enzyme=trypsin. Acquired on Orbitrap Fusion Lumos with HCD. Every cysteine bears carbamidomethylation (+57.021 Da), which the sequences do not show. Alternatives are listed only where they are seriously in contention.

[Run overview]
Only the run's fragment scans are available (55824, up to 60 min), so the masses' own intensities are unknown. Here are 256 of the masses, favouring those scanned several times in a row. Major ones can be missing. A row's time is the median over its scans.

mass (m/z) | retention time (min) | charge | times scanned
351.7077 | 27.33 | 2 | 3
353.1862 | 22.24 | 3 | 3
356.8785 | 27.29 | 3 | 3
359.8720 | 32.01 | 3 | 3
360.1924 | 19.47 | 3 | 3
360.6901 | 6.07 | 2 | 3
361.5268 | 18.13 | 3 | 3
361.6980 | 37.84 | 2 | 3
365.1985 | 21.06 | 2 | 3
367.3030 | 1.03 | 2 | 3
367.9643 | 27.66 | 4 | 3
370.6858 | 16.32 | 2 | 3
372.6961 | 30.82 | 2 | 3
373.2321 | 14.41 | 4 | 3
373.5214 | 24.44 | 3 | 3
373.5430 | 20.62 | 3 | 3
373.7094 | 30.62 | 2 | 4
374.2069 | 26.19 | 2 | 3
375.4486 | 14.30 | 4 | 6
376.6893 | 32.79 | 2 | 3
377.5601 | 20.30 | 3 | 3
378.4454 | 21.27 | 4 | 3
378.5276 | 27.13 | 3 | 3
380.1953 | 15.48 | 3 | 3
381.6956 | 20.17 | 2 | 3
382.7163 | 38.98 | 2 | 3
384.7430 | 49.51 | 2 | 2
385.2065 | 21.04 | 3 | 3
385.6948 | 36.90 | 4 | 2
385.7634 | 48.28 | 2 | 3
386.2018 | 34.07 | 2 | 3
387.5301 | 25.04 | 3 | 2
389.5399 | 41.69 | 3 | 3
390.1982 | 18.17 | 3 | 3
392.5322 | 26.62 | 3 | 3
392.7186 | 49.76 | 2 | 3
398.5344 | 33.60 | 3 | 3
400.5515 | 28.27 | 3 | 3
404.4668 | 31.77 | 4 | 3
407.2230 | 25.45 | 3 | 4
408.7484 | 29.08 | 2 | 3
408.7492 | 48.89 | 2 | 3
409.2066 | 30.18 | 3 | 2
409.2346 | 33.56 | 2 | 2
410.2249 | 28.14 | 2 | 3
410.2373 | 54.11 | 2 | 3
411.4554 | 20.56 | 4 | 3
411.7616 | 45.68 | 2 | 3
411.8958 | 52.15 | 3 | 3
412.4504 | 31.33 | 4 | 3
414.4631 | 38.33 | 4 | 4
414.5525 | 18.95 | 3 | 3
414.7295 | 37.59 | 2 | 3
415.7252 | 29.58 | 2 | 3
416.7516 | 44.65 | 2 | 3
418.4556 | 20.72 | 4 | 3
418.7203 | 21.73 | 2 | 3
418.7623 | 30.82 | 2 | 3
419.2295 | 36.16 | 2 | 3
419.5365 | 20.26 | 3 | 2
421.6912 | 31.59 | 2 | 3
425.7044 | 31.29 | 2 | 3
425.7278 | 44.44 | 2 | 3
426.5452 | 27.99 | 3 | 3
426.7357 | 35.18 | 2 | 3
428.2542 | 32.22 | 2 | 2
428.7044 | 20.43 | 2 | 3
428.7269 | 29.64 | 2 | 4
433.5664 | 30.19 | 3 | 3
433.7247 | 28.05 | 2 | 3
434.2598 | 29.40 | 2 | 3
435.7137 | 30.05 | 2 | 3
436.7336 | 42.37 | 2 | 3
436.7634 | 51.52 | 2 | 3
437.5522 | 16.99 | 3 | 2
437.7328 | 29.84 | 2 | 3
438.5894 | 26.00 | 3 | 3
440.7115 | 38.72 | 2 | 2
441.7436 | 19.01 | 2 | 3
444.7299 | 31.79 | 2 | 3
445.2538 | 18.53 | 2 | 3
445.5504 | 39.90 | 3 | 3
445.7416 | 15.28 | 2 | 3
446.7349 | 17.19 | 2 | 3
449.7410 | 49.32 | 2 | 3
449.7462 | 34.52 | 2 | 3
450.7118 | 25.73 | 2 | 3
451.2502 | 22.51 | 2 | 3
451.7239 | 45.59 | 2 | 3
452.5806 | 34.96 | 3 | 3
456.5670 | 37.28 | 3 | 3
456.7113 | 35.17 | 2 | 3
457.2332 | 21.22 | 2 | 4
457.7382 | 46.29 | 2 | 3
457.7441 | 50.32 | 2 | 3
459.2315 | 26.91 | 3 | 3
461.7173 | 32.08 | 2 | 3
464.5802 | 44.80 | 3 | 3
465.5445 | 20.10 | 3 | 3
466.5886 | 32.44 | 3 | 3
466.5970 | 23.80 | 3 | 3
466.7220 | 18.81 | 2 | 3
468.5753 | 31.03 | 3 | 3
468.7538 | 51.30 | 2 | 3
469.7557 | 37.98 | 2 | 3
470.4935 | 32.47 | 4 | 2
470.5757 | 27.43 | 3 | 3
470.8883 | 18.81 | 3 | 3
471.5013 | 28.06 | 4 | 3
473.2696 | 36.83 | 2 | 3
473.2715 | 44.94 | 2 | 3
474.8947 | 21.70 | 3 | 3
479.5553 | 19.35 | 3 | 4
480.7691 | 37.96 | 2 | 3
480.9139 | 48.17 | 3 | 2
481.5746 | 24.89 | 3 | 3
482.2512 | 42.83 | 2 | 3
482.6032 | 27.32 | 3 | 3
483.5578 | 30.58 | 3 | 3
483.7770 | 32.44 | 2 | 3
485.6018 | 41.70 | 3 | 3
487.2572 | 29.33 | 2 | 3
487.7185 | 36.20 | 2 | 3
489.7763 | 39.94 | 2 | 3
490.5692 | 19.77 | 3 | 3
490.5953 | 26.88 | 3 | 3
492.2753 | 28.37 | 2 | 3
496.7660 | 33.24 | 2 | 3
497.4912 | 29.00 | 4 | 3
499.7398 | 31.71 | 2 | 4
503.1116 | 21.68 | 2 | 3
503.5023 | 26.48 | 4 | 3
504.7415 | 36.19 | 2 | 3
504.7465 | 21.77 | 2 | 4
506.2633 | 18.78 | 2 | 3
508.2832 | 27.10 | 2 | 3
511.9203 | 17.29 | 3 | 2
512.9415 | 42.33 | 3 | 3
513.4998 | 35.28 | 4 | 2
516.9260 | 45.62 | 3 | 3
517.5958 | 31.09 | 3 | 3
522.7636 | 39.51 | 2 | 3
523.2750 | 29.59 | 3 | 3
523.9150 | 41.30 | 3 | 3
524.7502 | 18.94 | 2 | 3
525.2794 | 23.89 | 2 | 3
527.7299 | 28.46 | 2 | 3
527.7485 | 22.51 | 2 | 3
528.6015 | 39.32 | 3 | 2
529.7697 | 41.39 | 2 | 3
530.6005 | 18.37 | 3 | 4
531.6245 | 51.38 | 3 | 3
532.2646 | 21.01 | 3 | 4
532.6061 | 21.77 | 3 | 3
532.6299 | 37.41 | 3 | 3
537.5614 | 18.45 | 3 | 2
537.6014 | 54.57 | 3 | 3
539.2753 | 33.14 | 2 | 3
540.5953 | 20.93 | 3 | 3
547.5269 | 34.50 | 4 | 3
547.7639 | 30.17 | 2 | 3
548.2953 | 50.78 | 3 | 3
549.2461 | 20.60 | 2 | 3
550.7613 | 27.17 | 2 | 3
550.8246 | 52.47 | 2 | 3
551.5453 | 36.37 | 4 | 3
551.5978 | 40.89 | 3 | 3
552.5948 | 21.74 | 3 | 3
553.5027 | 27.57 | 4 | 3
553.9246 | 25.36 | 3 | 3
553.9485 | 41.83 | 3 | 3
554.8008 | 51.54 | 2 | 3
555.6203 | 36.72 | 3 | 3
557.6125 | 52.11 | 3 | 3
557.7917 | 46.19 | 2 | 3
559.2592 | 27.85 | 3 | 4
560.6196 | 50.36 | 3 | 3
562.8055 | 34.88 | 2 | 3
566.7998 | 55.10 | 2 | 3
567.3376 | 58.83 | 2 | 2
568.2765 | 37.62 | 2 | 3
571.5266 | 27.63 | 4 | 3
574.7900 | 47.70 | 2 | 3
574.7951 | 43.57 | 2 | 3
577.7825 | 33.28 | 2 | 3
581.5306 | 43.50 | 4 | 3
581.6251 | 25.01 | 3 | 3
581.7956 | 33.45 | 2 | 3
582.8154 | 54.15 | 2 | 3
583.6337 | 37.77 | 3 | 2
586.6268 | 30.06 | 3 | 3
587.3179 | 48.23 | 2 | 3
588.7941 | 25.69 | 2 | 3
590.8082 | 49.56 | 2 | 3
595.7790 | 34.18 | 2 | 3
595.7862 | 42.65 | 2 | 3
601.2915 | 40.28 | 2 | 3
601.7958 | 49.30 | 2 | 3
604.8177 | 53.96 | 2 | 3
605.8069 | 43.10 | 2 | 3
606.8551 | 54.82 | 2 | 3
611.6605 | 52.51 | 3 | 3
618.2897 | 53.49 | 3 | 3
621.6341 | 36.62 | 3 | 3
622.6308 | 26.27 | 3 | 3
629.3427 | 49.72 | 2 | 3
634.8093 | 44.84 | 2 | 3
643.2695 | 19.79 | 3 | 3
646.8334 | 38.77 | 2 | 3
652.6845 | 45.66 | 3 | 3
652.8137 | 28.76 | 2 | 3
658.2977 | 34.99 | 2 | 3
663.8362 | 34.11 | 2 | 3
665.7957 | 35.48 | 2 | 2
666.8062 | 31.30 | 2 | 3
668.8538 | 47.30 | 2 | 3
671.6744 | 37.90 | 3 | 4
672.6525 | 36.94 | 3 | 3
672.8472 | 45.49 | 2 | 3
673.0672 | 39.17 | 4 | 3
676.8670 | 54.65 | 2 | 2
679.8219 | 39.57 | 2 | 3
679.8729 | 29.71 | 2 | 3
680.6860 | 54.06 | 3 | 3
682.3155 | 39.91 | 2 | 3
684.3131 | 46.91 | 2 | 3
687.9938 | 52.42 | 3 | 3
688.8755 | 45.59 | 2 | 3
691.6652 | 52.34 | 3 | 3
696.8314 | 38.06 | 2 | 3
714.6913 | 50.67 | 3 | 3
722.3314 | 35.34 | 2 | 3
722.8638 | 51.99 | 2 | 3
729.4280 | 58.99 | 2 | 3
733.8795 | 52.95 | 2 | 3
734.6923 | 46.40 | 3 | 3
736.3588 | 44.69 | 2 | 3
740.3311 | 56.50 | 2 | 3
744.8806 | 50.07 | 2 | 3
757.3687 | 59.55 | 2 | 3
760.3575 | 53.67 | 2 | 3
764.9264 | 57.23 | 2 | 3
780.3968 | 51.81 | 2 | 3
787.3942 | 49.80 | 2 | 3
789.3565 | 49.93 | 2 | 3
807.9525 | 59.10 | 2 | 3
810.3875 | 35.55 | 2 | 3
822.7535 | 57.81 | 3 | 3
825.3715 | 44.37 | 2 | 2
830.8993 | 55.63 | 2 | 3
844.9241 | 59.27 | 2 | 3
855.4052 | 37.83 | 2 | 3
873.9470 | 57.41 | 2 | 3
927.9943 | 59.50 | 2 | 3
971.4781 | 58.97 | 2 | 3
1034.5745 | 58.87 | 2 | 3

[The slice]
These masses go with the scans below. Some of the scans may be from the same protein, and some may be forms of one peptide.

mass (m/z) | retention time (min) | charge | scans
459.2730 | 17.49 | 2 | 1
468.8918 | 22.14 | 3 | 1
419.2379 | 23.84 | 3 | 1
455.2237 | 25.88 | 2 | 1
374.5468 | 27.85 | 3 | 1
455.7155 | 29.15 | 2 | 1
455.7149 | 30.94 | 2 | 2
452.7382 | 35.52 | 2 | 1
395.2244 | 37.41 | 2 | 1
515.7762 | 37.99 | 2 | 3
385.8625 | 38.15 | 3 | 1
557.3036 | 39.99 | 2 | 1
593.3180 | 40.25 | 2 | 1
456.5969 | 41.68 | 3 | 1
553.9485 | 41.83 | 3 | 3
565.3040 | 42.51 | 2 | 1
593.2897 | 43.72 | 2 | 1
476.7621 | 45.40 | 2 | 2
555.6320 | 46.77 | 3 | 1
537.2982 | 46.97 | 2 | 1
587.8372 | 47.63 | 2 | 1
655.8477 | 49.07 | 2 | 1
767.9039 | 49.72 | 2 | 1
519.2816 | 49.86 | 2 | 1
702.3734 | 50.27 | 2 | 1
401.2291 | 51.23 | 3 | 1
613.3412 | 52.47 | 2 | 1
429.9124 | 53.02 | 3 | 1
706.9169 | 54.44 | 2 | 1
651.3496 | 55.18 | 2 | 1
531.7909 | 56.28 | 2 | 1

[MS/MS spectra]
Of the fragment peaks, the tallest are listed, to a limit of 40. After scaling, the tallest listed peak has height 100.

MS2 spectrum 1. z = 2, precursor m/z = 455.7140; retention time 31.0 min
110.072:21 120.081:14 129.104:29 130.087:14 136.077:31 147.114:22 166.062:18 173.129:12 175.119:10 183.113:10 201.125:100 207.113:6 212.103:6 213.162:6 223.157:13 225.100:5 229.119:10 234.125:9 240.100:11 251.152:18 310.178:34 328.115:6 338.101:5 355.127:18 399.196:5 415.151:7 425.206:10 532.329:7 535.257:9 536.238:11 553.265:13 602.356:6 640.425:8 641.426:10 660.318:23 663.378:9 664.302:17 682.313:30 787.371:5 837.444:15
Proposed peptide: DLEQN[+0.9840]YK - strong, 95%
Peak identities: 129.104 y1-H2O, 130.087 y1-NH3, 136.077 immonium Y, 147.114 y1, 201.125 a2, 229.119 b2, 310.178 y2, 425.206 y3, 535.257 y4-H2O, 536.238 y4-NH3, 553.265 y4, 664.302 y5-H2O, 682.313 y5

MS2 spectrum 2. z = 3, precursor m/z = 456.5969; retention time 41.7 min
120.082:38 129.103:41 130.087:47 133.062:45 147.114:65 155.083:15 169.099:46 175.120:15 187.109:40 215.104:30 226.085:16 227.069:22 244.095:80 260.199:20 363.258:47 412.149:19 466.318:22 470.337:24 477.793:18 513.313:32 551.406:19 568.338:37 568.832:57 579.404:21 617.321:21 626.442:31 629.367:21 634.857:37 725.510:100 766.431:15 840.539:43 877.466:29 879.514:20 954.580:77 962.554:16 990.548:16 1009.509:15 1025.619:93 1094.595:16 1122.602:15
Proposed peptide: VDQANDVRPLIK - very strong, 99%
Peak identities: 129.103 y1-H2O, 130.087 y1-NH3, 147.114 y1, 187.109 a2, 215.104 b2, 244.095 internal DQ, 260.199 y2, 363.258 y6++, 466.318 internal VRPL, 470.337 y4, 477.793 y8++, 513.313 y9++, 568.338 y10-H2O++, 568.832 y10-NH3++, 626.442 y5, 634.857 y11++, 725.510 y6, 840.539 y7, 954.580 y8, 1025.619 y9

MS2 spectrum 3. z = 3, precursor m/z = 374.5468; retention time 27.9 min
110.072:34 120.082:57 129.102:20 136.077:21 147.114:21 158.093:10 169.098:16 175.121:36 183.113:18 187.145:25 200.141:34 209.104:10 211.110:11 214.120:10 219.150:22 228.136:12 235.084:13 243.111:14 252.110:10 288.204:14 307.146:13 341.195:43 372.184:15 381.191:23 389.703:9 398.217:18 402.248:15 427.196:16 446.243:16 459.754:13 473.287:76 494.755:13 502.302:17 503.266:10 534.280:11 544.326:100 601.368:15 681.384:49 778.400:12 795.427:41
Proposed peptide: VNLNHAANIR - very strong, 99%
Peak identities: 110.072 immonium H, 158.093 y1-NH3, 175.121 y1, 200.141 internal NL-CO, 209.104 internal HA, 214.120 b2, 228.136 internal NL, 252.110 internal NH, 288.204 y2, 341.195 y6++, 389.703 y7-NH3++, 398.217 y7++, 402.248 y3, 446.243 y8-NH3++, 473.287 y4, 503.266 y9-NH3++, 544.326 y5, 681.384 y6, 778.400 y7-NH3, 795.427 y7

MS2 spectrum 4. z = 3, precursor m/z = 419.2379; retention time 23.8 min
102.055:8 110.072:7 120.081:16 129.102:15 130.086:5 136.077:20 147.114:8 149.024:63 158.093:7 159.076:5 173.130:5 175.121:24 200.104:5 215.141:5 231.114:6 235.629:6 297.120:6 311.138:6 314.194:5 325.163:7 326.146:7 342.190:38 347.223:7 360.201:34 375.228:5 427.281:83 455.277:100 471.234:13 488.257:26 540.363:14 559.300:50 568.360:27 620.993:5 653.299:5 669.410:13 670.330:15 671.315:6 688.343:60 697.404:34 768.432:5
Proposed peptide: RANILEAQGQR - very strong, 99%
Peak identities: 102.055 immonium E, 158.093 y1-NH3, 175.121 y1, 200.104 internal AQ, 314.194 a3, 325.163 b3-NH3, 342.190 b3, 360.201 y3, 427.281 a4, 455.277 b4, 471.234 y4-NH3, 488.257 y4, 540.363 a5, 559.300 y5, 568.360 b5, 669.410 a6, 670.330 y6-H2O, 671.315 y6-NH3, 688.343 y6, 697.404 b6, 768.432 b7

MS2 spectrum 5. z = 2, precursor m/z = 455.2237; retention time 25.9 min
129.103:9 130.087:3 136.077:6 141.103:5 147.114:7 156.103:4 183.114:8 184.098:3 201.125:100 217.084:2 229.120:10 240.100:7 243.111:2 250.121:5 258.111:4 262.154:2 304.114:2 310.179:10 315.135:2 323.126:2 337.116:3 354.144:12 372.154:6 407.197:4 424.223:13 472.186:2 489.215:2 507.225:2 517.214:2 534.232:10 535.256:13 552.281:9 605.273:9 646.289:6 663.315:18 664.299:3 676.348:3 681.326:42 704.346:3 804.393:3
Relative to scan 1, the neutral mass is about 0.98 Da lighter. The peaks in common include that scan's b2, y1 and y2. Shifted by that mass: that scan's y3 to 424.223, y4 to 552.281, y5 to 681.326.
Proposed peptide: DLEQNYK - very strong, 99%
Peak identities: 129.103 y1-H2O, 130.087 y1-NH3, 136.077 immonium Y, 147.114 y1, 201.125 a2, 229.120 b2, 240.100 internal EQ-H2O, 243.111 internal QN, 258.111 internal EQ, 310.179 y2, 354.144 internal EQN-H2O, 372.154 internal EQN, 407.197 y3-NH3, 424.223 y3, 535.256 y4-NH3, 552.281 y4, 663.315 y5-H2O, 664.299 y5-NH3, 681.326 y5

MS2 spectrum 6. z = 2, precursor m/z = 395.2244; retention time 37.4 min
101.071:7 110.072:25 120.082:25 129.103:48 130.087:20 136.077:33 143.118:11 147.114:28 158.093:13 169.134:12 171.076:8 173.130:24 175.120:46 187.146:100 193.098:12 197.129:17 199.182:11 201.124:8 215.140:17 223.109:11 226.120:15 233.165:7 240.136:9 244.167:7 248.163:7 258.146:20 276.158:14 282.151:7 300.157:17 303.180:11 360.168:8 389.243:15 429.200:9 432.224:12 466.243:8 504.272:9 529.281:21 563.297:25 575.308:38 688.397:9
Proposed peptide: TLADLEK - very strong, 99%
Peak identities: 129.103 y1-H2O, 130.087 y1-NH3, 147.114 y1, 187.146 a2, 197.129 b2-H2O, 215.140 b2, 258.146 y2-H2O, 276.158 y2, 300.157 internal LAD, 389.243 y3, 429.200 internal ADLE, 504.272 y4, 575.308 y5, 688.397 y6

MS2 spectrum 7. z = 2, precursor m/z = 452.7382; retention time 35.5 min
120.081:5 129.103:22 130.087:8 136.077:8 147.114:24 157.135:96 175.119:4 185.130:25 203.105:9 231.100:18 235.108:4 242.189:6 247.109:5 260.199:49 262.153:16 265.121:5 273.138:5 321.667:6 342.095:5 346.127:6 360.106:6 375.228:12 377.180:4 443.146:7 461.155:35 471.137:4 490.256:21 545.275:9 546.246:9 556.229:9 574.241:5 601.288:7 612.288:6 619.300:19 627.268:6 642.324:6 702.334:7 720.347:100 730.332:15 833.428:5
Proposed peptide: ALTEDDLK - very strong, 99%
Peak identities: 129.103 y1-H2O, 130.087 y1-NH3, 147.114 y1, 157.135 a2, 185.130 b2, 203.105 internal TE-CO, 231.100 internal TE, 242.189 y2-H2O, 260.199 y2, 342.095 internal EDD-H2O, 346.127 internal TED, 360.106 internal EDD, 375.228 y3, 461.155 internal TEDD, 490.256 y4, 601.288 y5-H2O, 619.300 y5, 627.268 b6-H2O, 702.334 y6-H2O, 720.347 y6, 833.428 y7

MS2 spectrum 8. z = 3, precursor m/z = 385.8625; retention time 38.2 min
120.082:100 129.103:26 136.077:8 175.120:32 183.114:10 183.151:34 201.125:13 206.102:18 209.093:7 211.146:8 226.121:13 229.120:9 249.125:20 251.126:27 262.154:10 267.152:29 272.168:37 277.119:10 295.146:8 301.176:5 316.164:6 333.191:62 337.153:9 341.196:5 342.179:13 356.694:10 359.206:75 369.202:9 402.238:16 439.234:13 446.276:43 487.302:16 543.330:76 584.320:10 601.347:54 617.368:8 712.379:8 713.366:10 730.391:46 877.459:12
Proposed peptide: MFFENKPSR - very strong, 99%
Peak identities: 120.082 immonium F, 175.120 y1, 249.125 internal FE-CO, 251.126 a2, 262.154 y2, 267.152 internal FF-CO, 277.119 internal FE, 295.146 internal FF, 301.176 y5++, 341.196 y3-H2O, 342.179 y3-NH3, 356.694 y6-H2O++, 359.206 y3, 439.234 y7++, 487.302 y4, 584.320 y5-NH3, 601.347 y5, 712.379 y6-H2O, 713.366 y6-NH3, 730.391 y6, 877.459 y7

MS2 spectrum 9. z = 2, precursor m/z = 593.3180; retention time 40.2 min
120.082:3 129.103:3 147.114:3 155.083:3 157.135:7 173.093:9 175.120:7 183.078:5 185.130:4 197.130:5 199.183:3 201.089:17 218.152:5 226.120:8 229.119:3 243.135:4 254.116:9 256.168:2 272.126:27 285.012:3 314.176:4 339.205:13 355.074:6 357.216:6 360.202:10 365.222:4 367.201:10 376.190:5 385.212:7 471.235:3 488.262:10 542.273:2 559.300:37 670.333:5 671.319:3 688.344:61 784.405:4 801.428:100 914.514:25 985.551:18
Proposed peptide: EAAILEAQGQR - very strong, 99%
Peak identities: 157.135 internal AI-CO, 173.093 a2, 175.120 y1, 183.078 b2-H2O, 185.130 internal AI, 201.089 b2, 243.135 internal LE, 254.116 b3-H2O, 256.168 internal AAI, 272.126 b3, 314.176 internal LEA, 357.216 a4, 360.202 y3, 367.201 b4-H2O, 385.212 b4, 471.235 y4-NH3, 488.262 y4, 542.273 y5-NH3, 559.300 y5, 670.333 y6-H2O, 671.319 y6-NH3, 688.344 y6, 784.405 y7-NH3, 801.428 y7, 914.514 y8, 985.551 y9

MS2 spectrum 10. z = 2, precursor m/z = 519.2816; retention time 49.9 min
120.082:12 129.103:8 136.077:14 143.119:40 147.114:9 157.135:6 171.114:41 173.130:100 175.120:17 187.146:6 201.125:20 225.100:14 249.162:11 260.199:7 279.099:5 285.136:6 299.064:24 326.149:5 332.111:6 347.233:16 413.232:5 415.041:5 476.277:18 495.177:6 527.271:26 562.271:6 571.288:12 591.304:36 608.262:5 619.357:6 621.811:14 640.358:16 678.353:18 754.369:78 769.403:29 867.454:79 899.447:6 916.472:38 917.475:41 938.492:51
Proposed peptide: VALYDESLK - very strong, 99%
Peak identities: 129.103 y1-H2O, 136.077 immonium Y, 143.119 a2, 147.114 y1, 171.114 b2, 260.199 y2, 279.099 internal YD, 332.111 internal DES, 347.233 y3, 476.277 y4, 495.177 internal YDES, 591.304 y5, 754.369 y6, 867.454 y7, 938.492 y8
Probably co-isolated: SLLTSHFEINTHR, 3+, precursor 518.94. Ions: 175.120 y1, 201.125 b2, 413.232 y3, 527.271 y4, 640.358 y5, 769.403 y6, 916.472 y7

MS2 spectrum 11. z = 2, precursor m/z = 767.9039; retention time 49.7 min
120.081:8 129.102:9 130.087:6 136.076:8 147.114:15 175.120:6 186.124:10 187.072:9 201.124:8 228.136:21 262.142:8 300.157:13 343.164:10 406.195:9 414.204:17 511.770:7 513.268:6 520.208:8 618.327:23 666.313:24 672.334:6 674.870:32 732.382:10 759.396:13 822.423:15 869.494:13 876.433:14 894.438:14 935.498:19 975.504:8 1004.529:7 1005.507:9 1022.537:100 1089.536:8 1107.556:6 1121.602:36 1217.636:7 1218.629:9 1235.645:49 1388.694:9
Proposed peptide: ADINVSLRPYGSDK - very strong, 99%
Peak identities: 129.102 y1-H2O, 130.087 y1-NH3, 136.076 immonium Y, 147.114 y1, 187.072 b2, 201.124 internal SL, 228.136 internal IN, 262.142 y2, 300.157 b3, 343.164 internal DIN, 406.195 y4, 414.204 b4, 511.770 y9++, 513.268 b5, 520.208 internal PYGSD, 618.327 y11++, 666.313 y6, 674.870 y12++, 732.382 y13++, 759.396 p-NH3++, 822.423 y7, 869.494 b8, 935.498 y8, 1004.529 y9-H2O, 1005.507 y9-NH3, 1022.537 y9, 1121.602 y10, 1217.636 y11-H2O, 1218.629 y11-NH3, 1235.645 y11, 1388.694 b13

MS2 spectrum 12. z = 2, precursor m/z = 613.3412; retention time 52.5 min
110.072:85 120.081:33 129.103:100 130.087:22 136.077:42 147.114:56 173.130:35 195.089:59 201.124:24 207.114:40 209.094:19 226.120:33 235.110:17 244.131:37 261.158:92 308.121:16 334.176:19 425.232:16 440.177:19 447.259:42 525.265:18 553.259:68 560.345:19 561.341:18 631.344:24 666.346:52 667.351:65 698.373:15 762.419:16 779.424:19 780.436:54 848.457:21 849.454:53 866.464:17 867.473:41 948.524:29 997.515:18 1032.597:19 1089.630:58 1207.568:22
Proposed peptide: HGMNLLLSVNK - strong, 90%
Peak identities: 110.072 immonium H, 129.103 y1-H2O, 130.087 y1-NH3, 147.114 y1, 173.130 internal LS-CO, 195.089 b2, 201.124 internal LS, 244.131 y2-NH3, 261.158 y2, 308.121 b3-H2O, 440.177 b4, 447.259 y4, 525.265 a5, 553.259 b5, 560.345 y5, 666.346 b6, 779.424 b7, 848.457 b8-H2O, 866.464 b8

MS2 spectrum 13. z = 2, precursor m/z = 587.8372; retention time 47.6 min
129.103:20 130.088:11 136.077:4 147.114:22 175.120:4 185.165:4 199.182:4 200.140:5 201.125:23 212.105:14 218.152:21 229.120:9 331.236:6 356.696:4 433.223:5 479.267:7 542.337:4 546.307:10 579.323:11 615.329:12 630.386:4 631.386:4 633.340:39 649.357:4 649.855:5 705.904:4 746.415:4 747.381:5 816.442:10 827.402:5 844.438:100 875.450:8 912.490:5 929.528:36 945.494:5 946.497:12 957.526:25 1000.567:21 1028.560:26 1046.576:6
Proposed peptide: RFEISPNLAK - very strong, 99%
Peak identities: 129.103 y1-H2O, 130.088 y1-NH3, 147.114 y1, 200.140 y2-H2O, 201.125 y2-NH3, 212.105 internal PN, 218.152 y2, 331.236 y3, 356.696 b6-H2O++, 433.223 b3, 479.267 b8++, 542.337 y5, 546.307 b4, 579.323 p-NH3++, 615.329 b5-H2O, 633.340 b5, 816.442 a7, 844.438 b7, 929.528 a8, 957.526 b8, 1000.567 a9, 1028.560 b9

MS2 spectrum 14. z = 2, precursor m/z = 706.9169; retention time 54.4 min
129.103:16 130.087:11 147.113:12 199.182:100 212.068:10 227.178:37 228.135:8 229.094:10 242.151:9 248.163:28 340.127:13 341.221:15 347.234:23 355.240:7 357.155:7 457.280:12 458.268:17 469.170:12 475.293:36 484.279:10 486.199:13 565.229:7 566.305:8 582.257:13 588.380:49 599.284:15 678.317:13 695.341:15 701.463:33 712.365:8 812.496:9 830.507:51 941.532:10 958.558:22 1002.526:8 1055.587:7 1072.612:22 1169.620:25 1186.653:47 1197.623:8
Proposed peptide: LINNQEIIQVTK - very strong, 99%
Peak identities: 129.103 y1-H2O, 130.087 y1-NH3, 147.113 y1, 199.182 a2, 227.178 b2, 228.135 internal IN, 229.094 internal NN, 242.151 internal IQ, 248.163 y2, 341.221 b3, 347.234 y3, 355.240 internal IIQ, 357.155 internal NNQ, 457.280 y4-H2O, 458.268 y4-NH3, 475.293 y4, 484.279 internal QEII, 486.199 internal NNQE, 566.305 b5-NH3, 588.380 y5, 695.341 b6-NH3, 701.463 y6, 712.365 b6, 812.496 y7-H2O, 830.507 y7, 941.532 y8-NH3, 958.558 y8, 1055.587 y9-NH3, 1072.612 y9, 1169.620 y10-NH3, 1186.653 y10

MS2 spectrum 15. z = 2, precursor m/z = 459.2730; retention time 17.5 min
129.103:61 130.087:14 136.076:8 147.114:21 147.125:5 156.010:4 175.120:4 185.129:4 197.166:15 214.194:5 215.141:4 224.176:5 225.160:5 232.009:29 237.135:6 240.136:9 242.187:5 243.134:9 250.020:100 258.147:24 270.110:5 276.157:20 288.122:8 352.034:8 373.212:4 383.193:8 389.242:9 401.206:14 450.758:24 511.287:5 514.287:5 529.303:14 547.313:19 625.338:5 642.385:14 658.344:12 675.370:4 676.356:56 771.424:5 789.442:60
Proposed peptide: KLESAIEK - very strong, 99%
Peak identities: 129.103 y1-H2O, 130.087 y1-NH3, 147.114 y1, 185.129 internal AI, 214.194 a2, 215.141 internal LE-CO, 224.176 b2-H2O, 225.160 b2-NH3, 242.187 b2, 243.134 internal LE, 258.147 y2-H2O, 270.110 internal ESA-H2O, 276.157 y2, 288.122 internal ESA, 389.242 y3, 401.206 internal LESA, 450.758 p-NH3++, 511.287 b5-H2O, 529.303 b5, 547.313 y5, 642.385 b6, 658.344 y6-H2O, 676.356 y6, 771.424 b7, 789.442 y7

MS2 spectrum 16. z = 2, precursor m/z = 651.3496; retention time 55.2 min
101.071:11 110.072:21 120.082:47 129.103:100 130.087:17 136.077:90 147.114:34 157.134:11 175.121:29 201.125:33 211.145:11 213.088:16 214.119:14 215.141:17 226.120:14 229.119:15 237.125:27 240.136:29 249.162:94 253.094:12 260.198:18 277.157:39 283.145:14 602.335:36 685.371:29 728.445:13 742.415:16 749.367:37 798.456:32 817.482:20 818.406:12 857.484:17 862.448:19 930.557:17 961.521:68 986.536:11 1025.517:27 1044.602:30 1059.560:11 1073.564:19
Proposed peptide: DLSEEQLQAIR - strong, 90%
Peak identities: 101.071 immonium Q, 175.121 y1, 201.125 a2, 229.119 b2, 728.445 y6, 857.484 y7, 986.536 y8, 1073.564 y9

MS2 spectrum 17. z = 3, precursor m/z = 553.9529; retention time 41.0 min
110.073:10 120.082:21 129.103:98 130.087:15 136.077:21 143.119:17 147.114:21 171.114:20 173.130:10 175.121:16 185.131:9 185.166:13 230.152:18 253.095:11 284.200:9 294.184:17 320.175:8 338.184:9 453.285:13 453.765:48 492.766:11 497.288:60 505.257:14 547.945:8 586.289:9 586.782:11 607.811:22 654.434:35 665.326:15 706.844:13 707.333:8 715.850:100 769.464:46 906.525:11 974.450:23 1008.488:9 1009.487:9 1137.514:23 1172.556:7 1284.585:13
Proposed peptide: TKTDTELREEYFK - very strong, 99%
Peak identities: 120.082 immonium F, 129.103 y1-H2O, 130.087 y1-NH3, 136.077 immonium Y, 147.114 y1, 230.152 b2, 294.184 y2, 492.766 y7++, 547.945 p-H2O+++, 586.289 y4, 607.811 y9++, 665.326 y10++, 706.844 y11-H2O++, 707.333 y11-NH3++, 715.850 y11++

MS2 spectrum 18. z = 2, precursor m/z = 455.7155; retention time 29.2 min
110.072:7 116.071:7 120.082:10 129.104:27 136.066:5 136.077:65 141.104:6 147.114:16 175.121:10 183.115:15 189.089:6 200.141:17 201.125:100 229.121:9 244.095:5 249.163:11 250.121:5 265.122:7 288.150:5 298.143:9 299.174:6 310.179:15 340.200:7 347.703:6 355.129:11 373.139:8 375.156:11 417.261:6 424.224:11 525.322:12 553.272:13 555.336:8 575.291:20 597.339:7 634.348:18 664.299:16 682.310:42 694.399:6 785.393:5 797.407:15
Same precursor as scan 1, but 2 min earlier. A modification may sit on another residue here, which would move the fragments between the two sites. The peaks in common include that scan's b2, y1, y2, y4 and y5.
Proposed peptide: DLEQ[+0.9840]NYK - strong, 95%
Peak identities: 129.104 y1-H2O, 136.077 immonium Y, 147.114 y1, 201.125 a2, 229.121 b2, 244.095 internal Q[+0.9840]N, 310.179 y2, 355.129 internal EQ[+0.9840]N-H2O, 373.139 internal EQ[+0.9840]N, 424.224 y3, 553.272 y4, 664.299 y5-H2O, 682.310 y5

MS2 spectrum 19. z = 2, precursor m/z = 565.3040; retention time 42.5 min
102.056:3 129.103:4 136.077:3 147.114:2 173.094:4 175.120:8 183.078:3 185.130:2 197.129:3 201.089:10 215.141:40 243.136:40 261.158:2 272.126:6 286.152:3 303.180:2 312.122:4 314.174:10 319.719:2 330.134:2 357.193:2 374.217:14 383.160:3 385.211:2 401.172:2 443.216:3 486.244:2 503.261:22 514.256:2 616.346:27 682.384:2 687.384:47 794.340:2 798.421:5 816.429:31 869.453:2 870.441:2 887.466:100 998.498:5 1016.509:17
Proposed peptide: LEAEALEAQR - strong, 90%
Peak identities: 102.056 immonium E, 173.094 internal EA-CO, 175.120 y1, 183.078 internal EA-H2O, 185.130 internal AL, 201.089 internal EA, 215.141 a2, 243.136 b2, 272.126 internal AEA, 286.152 y2-NH3, 303.180 y2, 312.122 internal EAE-H2O, 314.174 b3, 330.134 internal EAE, 357.193 y3-NH3, 374.217 y3, 385.211 internal AEAL, 401.172 internal EAEA, 443.216 b4, 503.261 y4, 514.256 b5, 616.346 y5, 687.384 y6, 798.421 y7-H2O, 816.429 y7, 869.453 y8-H2O, 870.441 y8-NH3, 887.466 y8, 998.498 y9-H2O, 1016.509 y9

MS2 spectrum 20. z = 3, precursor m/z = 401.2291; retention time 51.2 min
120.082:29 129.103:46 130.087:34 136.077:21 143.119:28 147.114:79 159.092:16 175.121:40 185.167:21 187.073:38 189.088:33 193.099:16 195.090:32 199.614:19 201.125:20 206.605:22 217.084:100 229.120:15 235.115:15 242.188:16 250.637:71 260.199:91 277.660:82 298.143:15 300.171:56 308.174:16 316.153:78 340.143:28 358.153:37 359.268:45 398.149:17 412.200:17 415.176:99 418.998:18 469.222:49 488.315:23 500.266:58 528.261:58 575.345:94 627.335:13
Proposed peptide: GYHGLVSEVLK - very strong, 99%
Peak identities: 129.103 y1-H2O, 130.087 y1-NH3, 136.077 immonium Y, 147.114 y1, 193.099 a2, 242.188 y2-H2O, 260.199 y2, 298.143 internal VSE-H2O, 308.174 internal HGL, 316.153 internal VSE, 340.143 b3-H2O, 358.153 b3, 359.268 y3, 415.176 b4, 488.315 y4, 500.266 a5, 528.261 b5, 575.345 y5, 627.335 b6

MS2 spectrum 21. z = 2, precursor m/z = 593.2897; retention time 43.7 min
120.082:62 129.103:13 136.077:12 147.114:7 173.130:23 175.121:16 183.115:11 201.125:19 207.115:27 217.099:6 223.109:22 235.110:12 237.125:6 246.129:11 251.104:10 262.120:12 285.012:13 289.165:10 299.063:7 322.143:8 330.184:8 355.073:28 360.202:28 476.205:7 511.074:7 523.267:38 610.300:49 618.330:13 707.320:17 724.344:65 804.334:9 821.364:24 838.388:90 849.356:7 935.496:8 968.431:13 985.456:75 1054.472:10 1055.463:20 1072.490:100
Proposed peptide: ISFNNSYANR - very strong, 99%
Peak identities: 120.082 immonium F, 136.077 immonium Y, 173.130 a2, 175.121 y1, 183.115 b2-H2O, 201.125 b2, 207.115 internal SF-CO, 217.099 internal SF-H2O, 223.109 internal SY-CO, 235.110 internal SF, 251.104 internal SY, 262.120 internal FN, 289.165 y2, 322.143 internal SYA, 330.184 b3-H2O, 360.202 y3, 523.267 y4, 610.300 y5, 707.320 y6-NH3, 724.344 y6, 821.364 y7-NH3, 838.388 y7, 968.431 y8-NH3, 985.456 y8, 1054.472 y9-H2O, 1055.463 y9-NH3, 1072.490 y9

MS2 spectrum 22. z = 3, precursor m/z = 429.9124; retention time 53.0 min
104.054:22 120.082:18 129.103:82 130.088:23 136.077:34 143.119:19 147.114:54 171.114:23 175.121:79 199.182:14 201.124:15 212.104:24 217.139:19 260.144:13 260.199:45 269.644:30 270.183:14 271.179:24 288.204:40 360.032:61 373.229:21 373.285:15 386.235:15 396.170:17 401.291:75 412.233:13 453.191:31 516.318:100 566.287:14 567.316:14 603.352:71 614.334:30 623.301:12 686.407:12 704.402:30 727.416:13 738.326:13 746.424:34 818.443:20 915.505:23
Proposed peptide: MKLPNTSDIIR - very strong, 98%
Peak identities: 104.054 immonium M, 175.121 y1, 212.104 internal PN, 260.144 b2, 271.179 y2-NH3, 288.204 y2, 373.229 b3, 401.291 y3, 516.318 y4, 603.352 y5, 704.402 y6, 818.443 y7, 915.505 y8

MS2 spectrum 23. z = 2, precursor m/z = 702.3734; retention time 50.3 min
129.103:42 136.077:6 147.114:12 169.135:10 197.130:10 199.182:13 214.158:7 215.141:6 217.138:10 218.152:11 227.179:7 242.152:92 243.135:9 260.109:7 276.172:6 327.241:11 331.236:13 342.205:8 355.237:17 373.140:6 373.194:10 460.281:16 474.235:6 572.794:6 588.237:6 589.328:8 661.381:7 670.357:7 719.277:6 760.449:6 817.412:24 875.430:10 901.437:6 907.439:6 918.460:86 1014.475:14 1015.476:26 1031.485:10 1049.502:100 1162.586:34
Proposed peptide: GAIIMTNNEELAK - strong, 90%
Peak identities: 129.103 y1-H2O, 147.114 y1, 199.182 internal II-CO, 214.158 a3, 215.141 internal EL-CO, 218.152 y2, 227.179 internal II, 242.152 b3, 243.135 internal EL, 327.241 a4, 331.236 y3, 355.237 b4, 373.140 internal NEE, 460.281 y4, 572.794 y10-H2O++, 589.328 y5, 817.412 y7, 901.437 y8-NH3, 918.460 y8, 1031.485 y9-H2O, 1049.502 y9, 1162.586 y10

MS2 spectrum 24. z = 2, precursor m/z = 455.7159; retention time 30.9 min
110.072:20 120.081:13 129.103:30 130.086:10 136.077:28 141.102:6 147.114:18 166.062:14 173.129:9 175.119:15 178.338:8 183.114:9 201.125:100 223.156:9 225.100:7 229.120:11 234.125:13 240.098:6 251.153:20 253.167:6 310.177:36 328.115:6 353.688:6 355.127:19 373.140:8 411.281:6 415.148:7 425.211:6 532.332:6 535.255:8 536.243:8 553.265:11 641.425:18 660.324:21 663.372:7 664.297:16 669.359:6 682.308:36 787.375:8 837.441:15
Same precursor as scan 18, but 2 min later. A modification may sit on another residue here, which would move the fragments between the two sites. Recurring here: that scan's b2, y1, y2, y4 and y5.
Proposed peptide: DLEQN[+0.9840]YK - strong, 95%
Peak identities: 129.103 y1-H2O, 130.086 y1-NH3, 136.077 immonium Y, 147.114 y1, 201.125 a2, 229.120 b2, 310.177 y2, 355.127 internal EQN[+0.9840]-H2O, 373.140 internal EQN[+0.9840], 535.255 y4-H2O, 536.243 y4-NH3, 553.265 y4, 664.297 y5-H2O, 682.308 y5

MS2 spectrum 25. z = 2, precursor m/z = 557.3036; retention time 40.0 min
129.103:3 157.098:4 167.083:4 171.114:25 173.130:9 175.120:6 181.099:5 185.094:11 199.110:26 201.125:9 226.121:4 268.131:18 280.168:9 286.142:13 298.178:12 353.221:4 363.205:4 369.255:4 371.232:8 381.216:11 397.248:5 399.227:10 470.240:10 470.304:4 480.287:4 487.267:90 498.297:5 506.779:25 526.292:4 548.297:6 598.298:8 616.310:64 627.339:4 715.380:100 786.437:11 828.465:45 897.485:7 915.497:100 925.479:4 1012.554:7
Proposed peptide: TPSLVEPQSR - very strong, 99%
Peak identities: 157.098 internal PS-CO, 167.083 internal PS-H2O, 171.114 a2, 173.130 internal SL-CO, 175.120 y1, 181.099 b2-H2O, 185.094 internal PS, 199.110 b2, 201.125 internal SL, 226.121 internal PQ, 268.131 b3-H2O, 280.168 internal PSL-H2O, 286.142 b3, 298.178 internal PSL, 371.232 a4, 381.216 b4-H2O, 397.248 internal PSLV, 399.227 b4, 470.240 y4-NH3, 470.304 a5, 480.287 b5-H2O, 487.267 y4, 498.297 b5, 506.779 y9++, 526.292 internal PSLVE, 548.297 p-H2O++, 598.298 y5-H2O, 616.310 y5, 627.339 b6, 715.380 y6, 828.465 y7, 897.485 y8-H2O, 915.497 y8, 1012.554 y9

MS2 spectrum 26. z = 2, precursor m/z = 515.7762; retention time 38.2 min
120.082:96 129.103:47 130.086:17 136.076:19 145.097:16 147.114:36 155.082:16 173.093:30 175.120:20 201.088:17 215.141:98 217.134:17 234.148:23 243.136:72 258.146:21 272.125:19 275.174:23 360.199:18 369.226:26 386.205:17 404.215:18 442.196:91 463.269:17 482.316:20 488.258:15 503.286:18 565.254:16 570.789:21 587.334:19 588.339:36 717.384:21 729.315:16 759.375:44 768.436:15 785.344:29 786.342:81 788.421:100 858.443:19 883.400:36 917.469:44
Proposed peptide: LEAEALEQK - very strong, 99%
Peak identities: 129.103 y1-H2O, 130.086 y1-NH3, 147.114 y1, 215.141 a2, 243.136 b2, 258.146 y2-NH3, 272.125 internal AEA, 275.174 y2, 386.205 y3-H2O, 404.215 y3, 588.339 y5, 717.384 y6, 788.421 y7, 917.469 y8

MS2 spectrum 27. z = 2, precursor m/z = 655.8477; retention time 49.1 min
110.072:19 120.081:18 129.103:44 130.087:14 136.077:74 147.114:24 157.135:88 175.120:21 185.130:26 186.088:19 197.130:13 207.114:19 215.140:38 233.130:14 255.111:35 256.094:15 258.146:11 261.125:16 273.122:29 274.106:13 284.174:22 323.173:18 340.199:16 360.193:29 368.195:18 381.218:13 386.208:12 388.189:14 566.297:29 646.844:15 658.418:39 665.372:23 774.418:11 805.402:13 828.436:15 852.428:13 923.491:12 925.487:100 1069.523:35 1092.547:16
Proposed peptide: QGSIPYVYQQK - very strong, 99%
Peak identities: 129.103 y1-H2O, 130.087 y1-NH3, 136.077 immonium Y, 147.114 y1, 186.088 b2, 233.130 internal PY-CO, 255.111 b3-H2O, 256.094 b3-NH3, 258.146 y2-NH3, 261.125 internal PY, 273.122 b3, 360.193 internal PYV, 368.195 b4-H2O, 386.208 b4, 566.297 y4, 646.844 p-H2O++, 665.372 y5, 828.436 y6, 925.487 y7

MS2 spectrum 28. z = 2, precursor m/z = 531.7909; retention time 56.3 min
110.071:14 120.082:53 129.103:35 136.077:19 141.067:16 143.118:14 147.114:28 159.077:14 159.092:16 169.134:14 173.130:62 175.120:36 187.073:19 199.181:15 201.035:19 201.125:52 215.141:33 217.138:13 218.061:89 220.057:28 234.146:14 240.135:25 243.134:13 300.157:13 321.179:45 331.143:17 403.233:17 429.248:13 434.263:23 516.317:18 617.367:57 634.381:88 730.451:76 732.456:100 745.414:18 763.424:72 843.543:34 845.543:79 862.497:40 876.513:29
Proposed peptide: ADLESLISSK - very strong, 99%
Peak identities: 129.103 y1-H2O, 147.114 y1, 159.077 a2, 187.073 b2, 234.146 y2, 300.157 b3, 321.179 y3, 434.263 y4, 634.381 y6, 745.414 y7-H2O, 763.424 y7, 876.513 y8

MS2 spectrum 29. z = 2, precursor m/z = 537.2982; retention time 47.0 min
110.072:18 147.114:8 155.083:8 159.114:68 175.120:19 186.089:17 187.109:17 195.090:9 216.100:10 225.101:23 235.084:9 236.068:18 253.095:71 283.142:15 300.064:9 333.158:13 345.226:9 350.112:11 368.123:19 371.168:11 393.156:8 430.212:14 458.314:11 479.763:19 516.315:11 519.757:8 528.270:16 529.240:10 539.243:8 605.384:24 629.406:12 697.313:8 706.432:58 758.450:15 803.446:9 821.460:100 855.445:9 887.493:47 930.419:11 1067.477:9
Proposed peptide: SVEELNAAIK - very strong, 99%
Peak identities: 147.114 y1, 159.114 a2, 187.109 b2, 516.315 y5, 629.406 y6, 758.450 y7, 887.493 y8
Probably co-isolated: DHDTFLAVR, 2+, precursor 537.28. Ions: 175.120 y1, 253.095 b2, 345.226 y3, 368.123 b3, 458.314 y4, 605.384 y5, 706.432 y6, 821.460 y7

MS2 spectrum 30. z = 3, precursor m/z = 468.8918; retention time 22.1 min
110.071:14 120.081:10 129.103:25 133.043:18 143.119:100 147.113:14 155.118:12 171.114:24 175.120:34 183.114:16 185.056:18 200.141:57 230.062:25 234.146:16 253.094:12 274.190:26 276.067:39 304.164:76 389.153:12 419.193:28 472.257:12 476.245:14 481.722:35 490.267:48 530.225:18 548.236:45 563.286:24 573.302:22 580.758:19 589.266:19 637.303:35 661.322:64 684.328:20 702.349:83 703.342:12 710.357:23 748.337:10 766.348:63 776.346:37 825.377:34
Proposed peptide: NITNHDFSNQSK - very strong, 99%
Peak identities: 110.071 immonium H, 120.081 immonium F, 129.103 y1-H2O, 147.113 y1, 200.141 a2, 234.146 y2, 476.245 y4, 481.722 y8++, 530.225 y9-NH3++, 563.286 y5, 580.758 y10-NH3++, 589.266 y10++, 637.303 y11-NH3++, 710.357 y6, 825.377 y7
Probably co-isolated: CDLEDER, 2+, precursor 468.69. Ions: 175.120 y1, 276.067 b2, 304.164 y2, 389.153 b3, 419.193 y3, 548.236 y4, 661.322 y5, 776.346 y6

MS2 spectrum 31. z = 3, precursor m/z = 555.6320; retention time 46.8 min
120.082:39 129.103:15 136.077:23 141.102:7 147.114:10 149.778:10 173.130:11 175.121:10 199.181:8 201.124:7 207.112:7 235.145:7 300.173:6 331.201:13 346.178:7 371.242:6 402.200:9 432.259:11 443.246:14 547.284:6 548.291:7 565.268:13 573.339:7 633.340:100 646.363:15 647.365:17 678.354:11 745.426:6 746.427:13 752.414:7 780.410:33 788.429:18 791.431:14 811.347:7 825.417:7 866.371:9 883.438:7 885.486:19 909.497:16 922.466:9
Proposed peptide: RLTFDFPSQNKPSK - very strong, 99%
Peak identities: 120.082 immonium F, 129.103 y1-H2O, 147.114 y1, 331.201 y3, 371.242 b3, 443.246 y8++, 573.339 y5, 633.340 b5, 752.414 a6, 780.410 b6, 788.429 y7, 885.486 y8

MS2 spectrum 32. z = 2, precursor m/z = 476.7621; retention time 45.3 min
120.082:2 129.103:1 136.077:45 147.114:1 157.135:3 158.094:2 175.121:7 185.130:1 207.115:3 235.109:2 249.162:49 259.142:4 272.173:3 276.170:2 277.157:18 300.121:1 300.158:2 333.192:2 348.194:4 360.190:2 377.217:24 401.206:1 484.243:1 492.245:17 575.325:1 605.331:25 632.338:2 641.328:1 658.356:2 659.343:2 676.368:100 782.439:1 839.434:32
Proposed peptide: LYALDTTR - very strong, 99%
Peak identities: 136.077 immonium Y, 157.135 internal AL-CO, 158.094 y1-NH3, 175.121 y1, 185.130 internal AL, 207.115 internal YA-CO, 235.109 internal YA, 249.162 a2, 276.170 y2, 277.157 b2, 300.158 internal ALD, 348.194 b3, 360.190 y3-NH3, 377.217 y3, 401.206 internal ALDT, 492.245 y4, 605.331 y5, 658.356 y6-H2O, 659.343 b6-H2O, 676.368 y6, 839.434 y7

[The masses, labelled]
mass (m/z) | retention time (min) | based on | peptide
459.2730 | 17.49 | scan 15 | KLESAIEK
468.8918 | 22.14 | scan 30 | NITNHDFSNQSK
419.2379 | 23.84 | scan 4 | RANILEAQGQR
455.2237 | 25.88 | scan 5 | DLEQNYK
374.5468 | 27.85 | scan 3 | VNLNHAANIR
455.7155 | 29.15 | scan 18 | DLEQ[+0.9840]NYK
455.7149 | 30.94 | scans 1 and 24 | DLEQN[+0.9840]YK
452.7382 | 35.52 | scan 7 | ALTEDDLK
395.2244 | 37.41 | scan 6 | TLADLEK
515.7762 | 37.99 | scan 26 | LEAEALEQK
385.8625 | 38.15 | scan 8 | MFFENKPSR
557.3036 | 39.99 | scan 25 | TPSLVEPQSR
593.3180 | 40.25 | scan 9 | EAAILEAQGQR
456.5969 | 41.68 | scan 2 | VDQANDVRPLIK
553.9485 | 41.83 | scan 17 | TKTDTELREEYFK
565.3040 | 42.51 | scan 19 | LEAEALEAQR
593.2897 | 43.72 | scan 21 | ISFNNSYANR
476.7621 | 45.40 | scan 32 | LYALDTTR
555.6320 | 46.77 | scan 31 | RLTFDFPSQNKPSK
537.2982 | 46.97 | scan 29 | SVEELNAAIK
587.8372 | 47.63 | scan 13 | RFEISPNLAK
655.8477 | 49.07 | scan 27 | QGSIPYVYQQK
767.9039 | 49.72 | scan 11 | ADINVSLRPYGSDK
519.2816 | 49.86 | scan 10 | VALYDESLK
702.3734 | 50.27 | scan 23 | GAIIMTNNEELAK
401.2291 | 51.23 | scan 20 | GYHGLVSEVLK
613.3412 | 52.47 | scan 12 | HGMNLLLSVNK
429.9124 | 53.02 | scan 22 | MKLPNTSDIIR
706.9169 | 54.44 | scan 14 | LINNQEIIQVTK
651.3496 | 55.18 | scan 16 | DLSEEQLQAIR
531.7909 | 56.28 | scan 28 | ADLESLISSK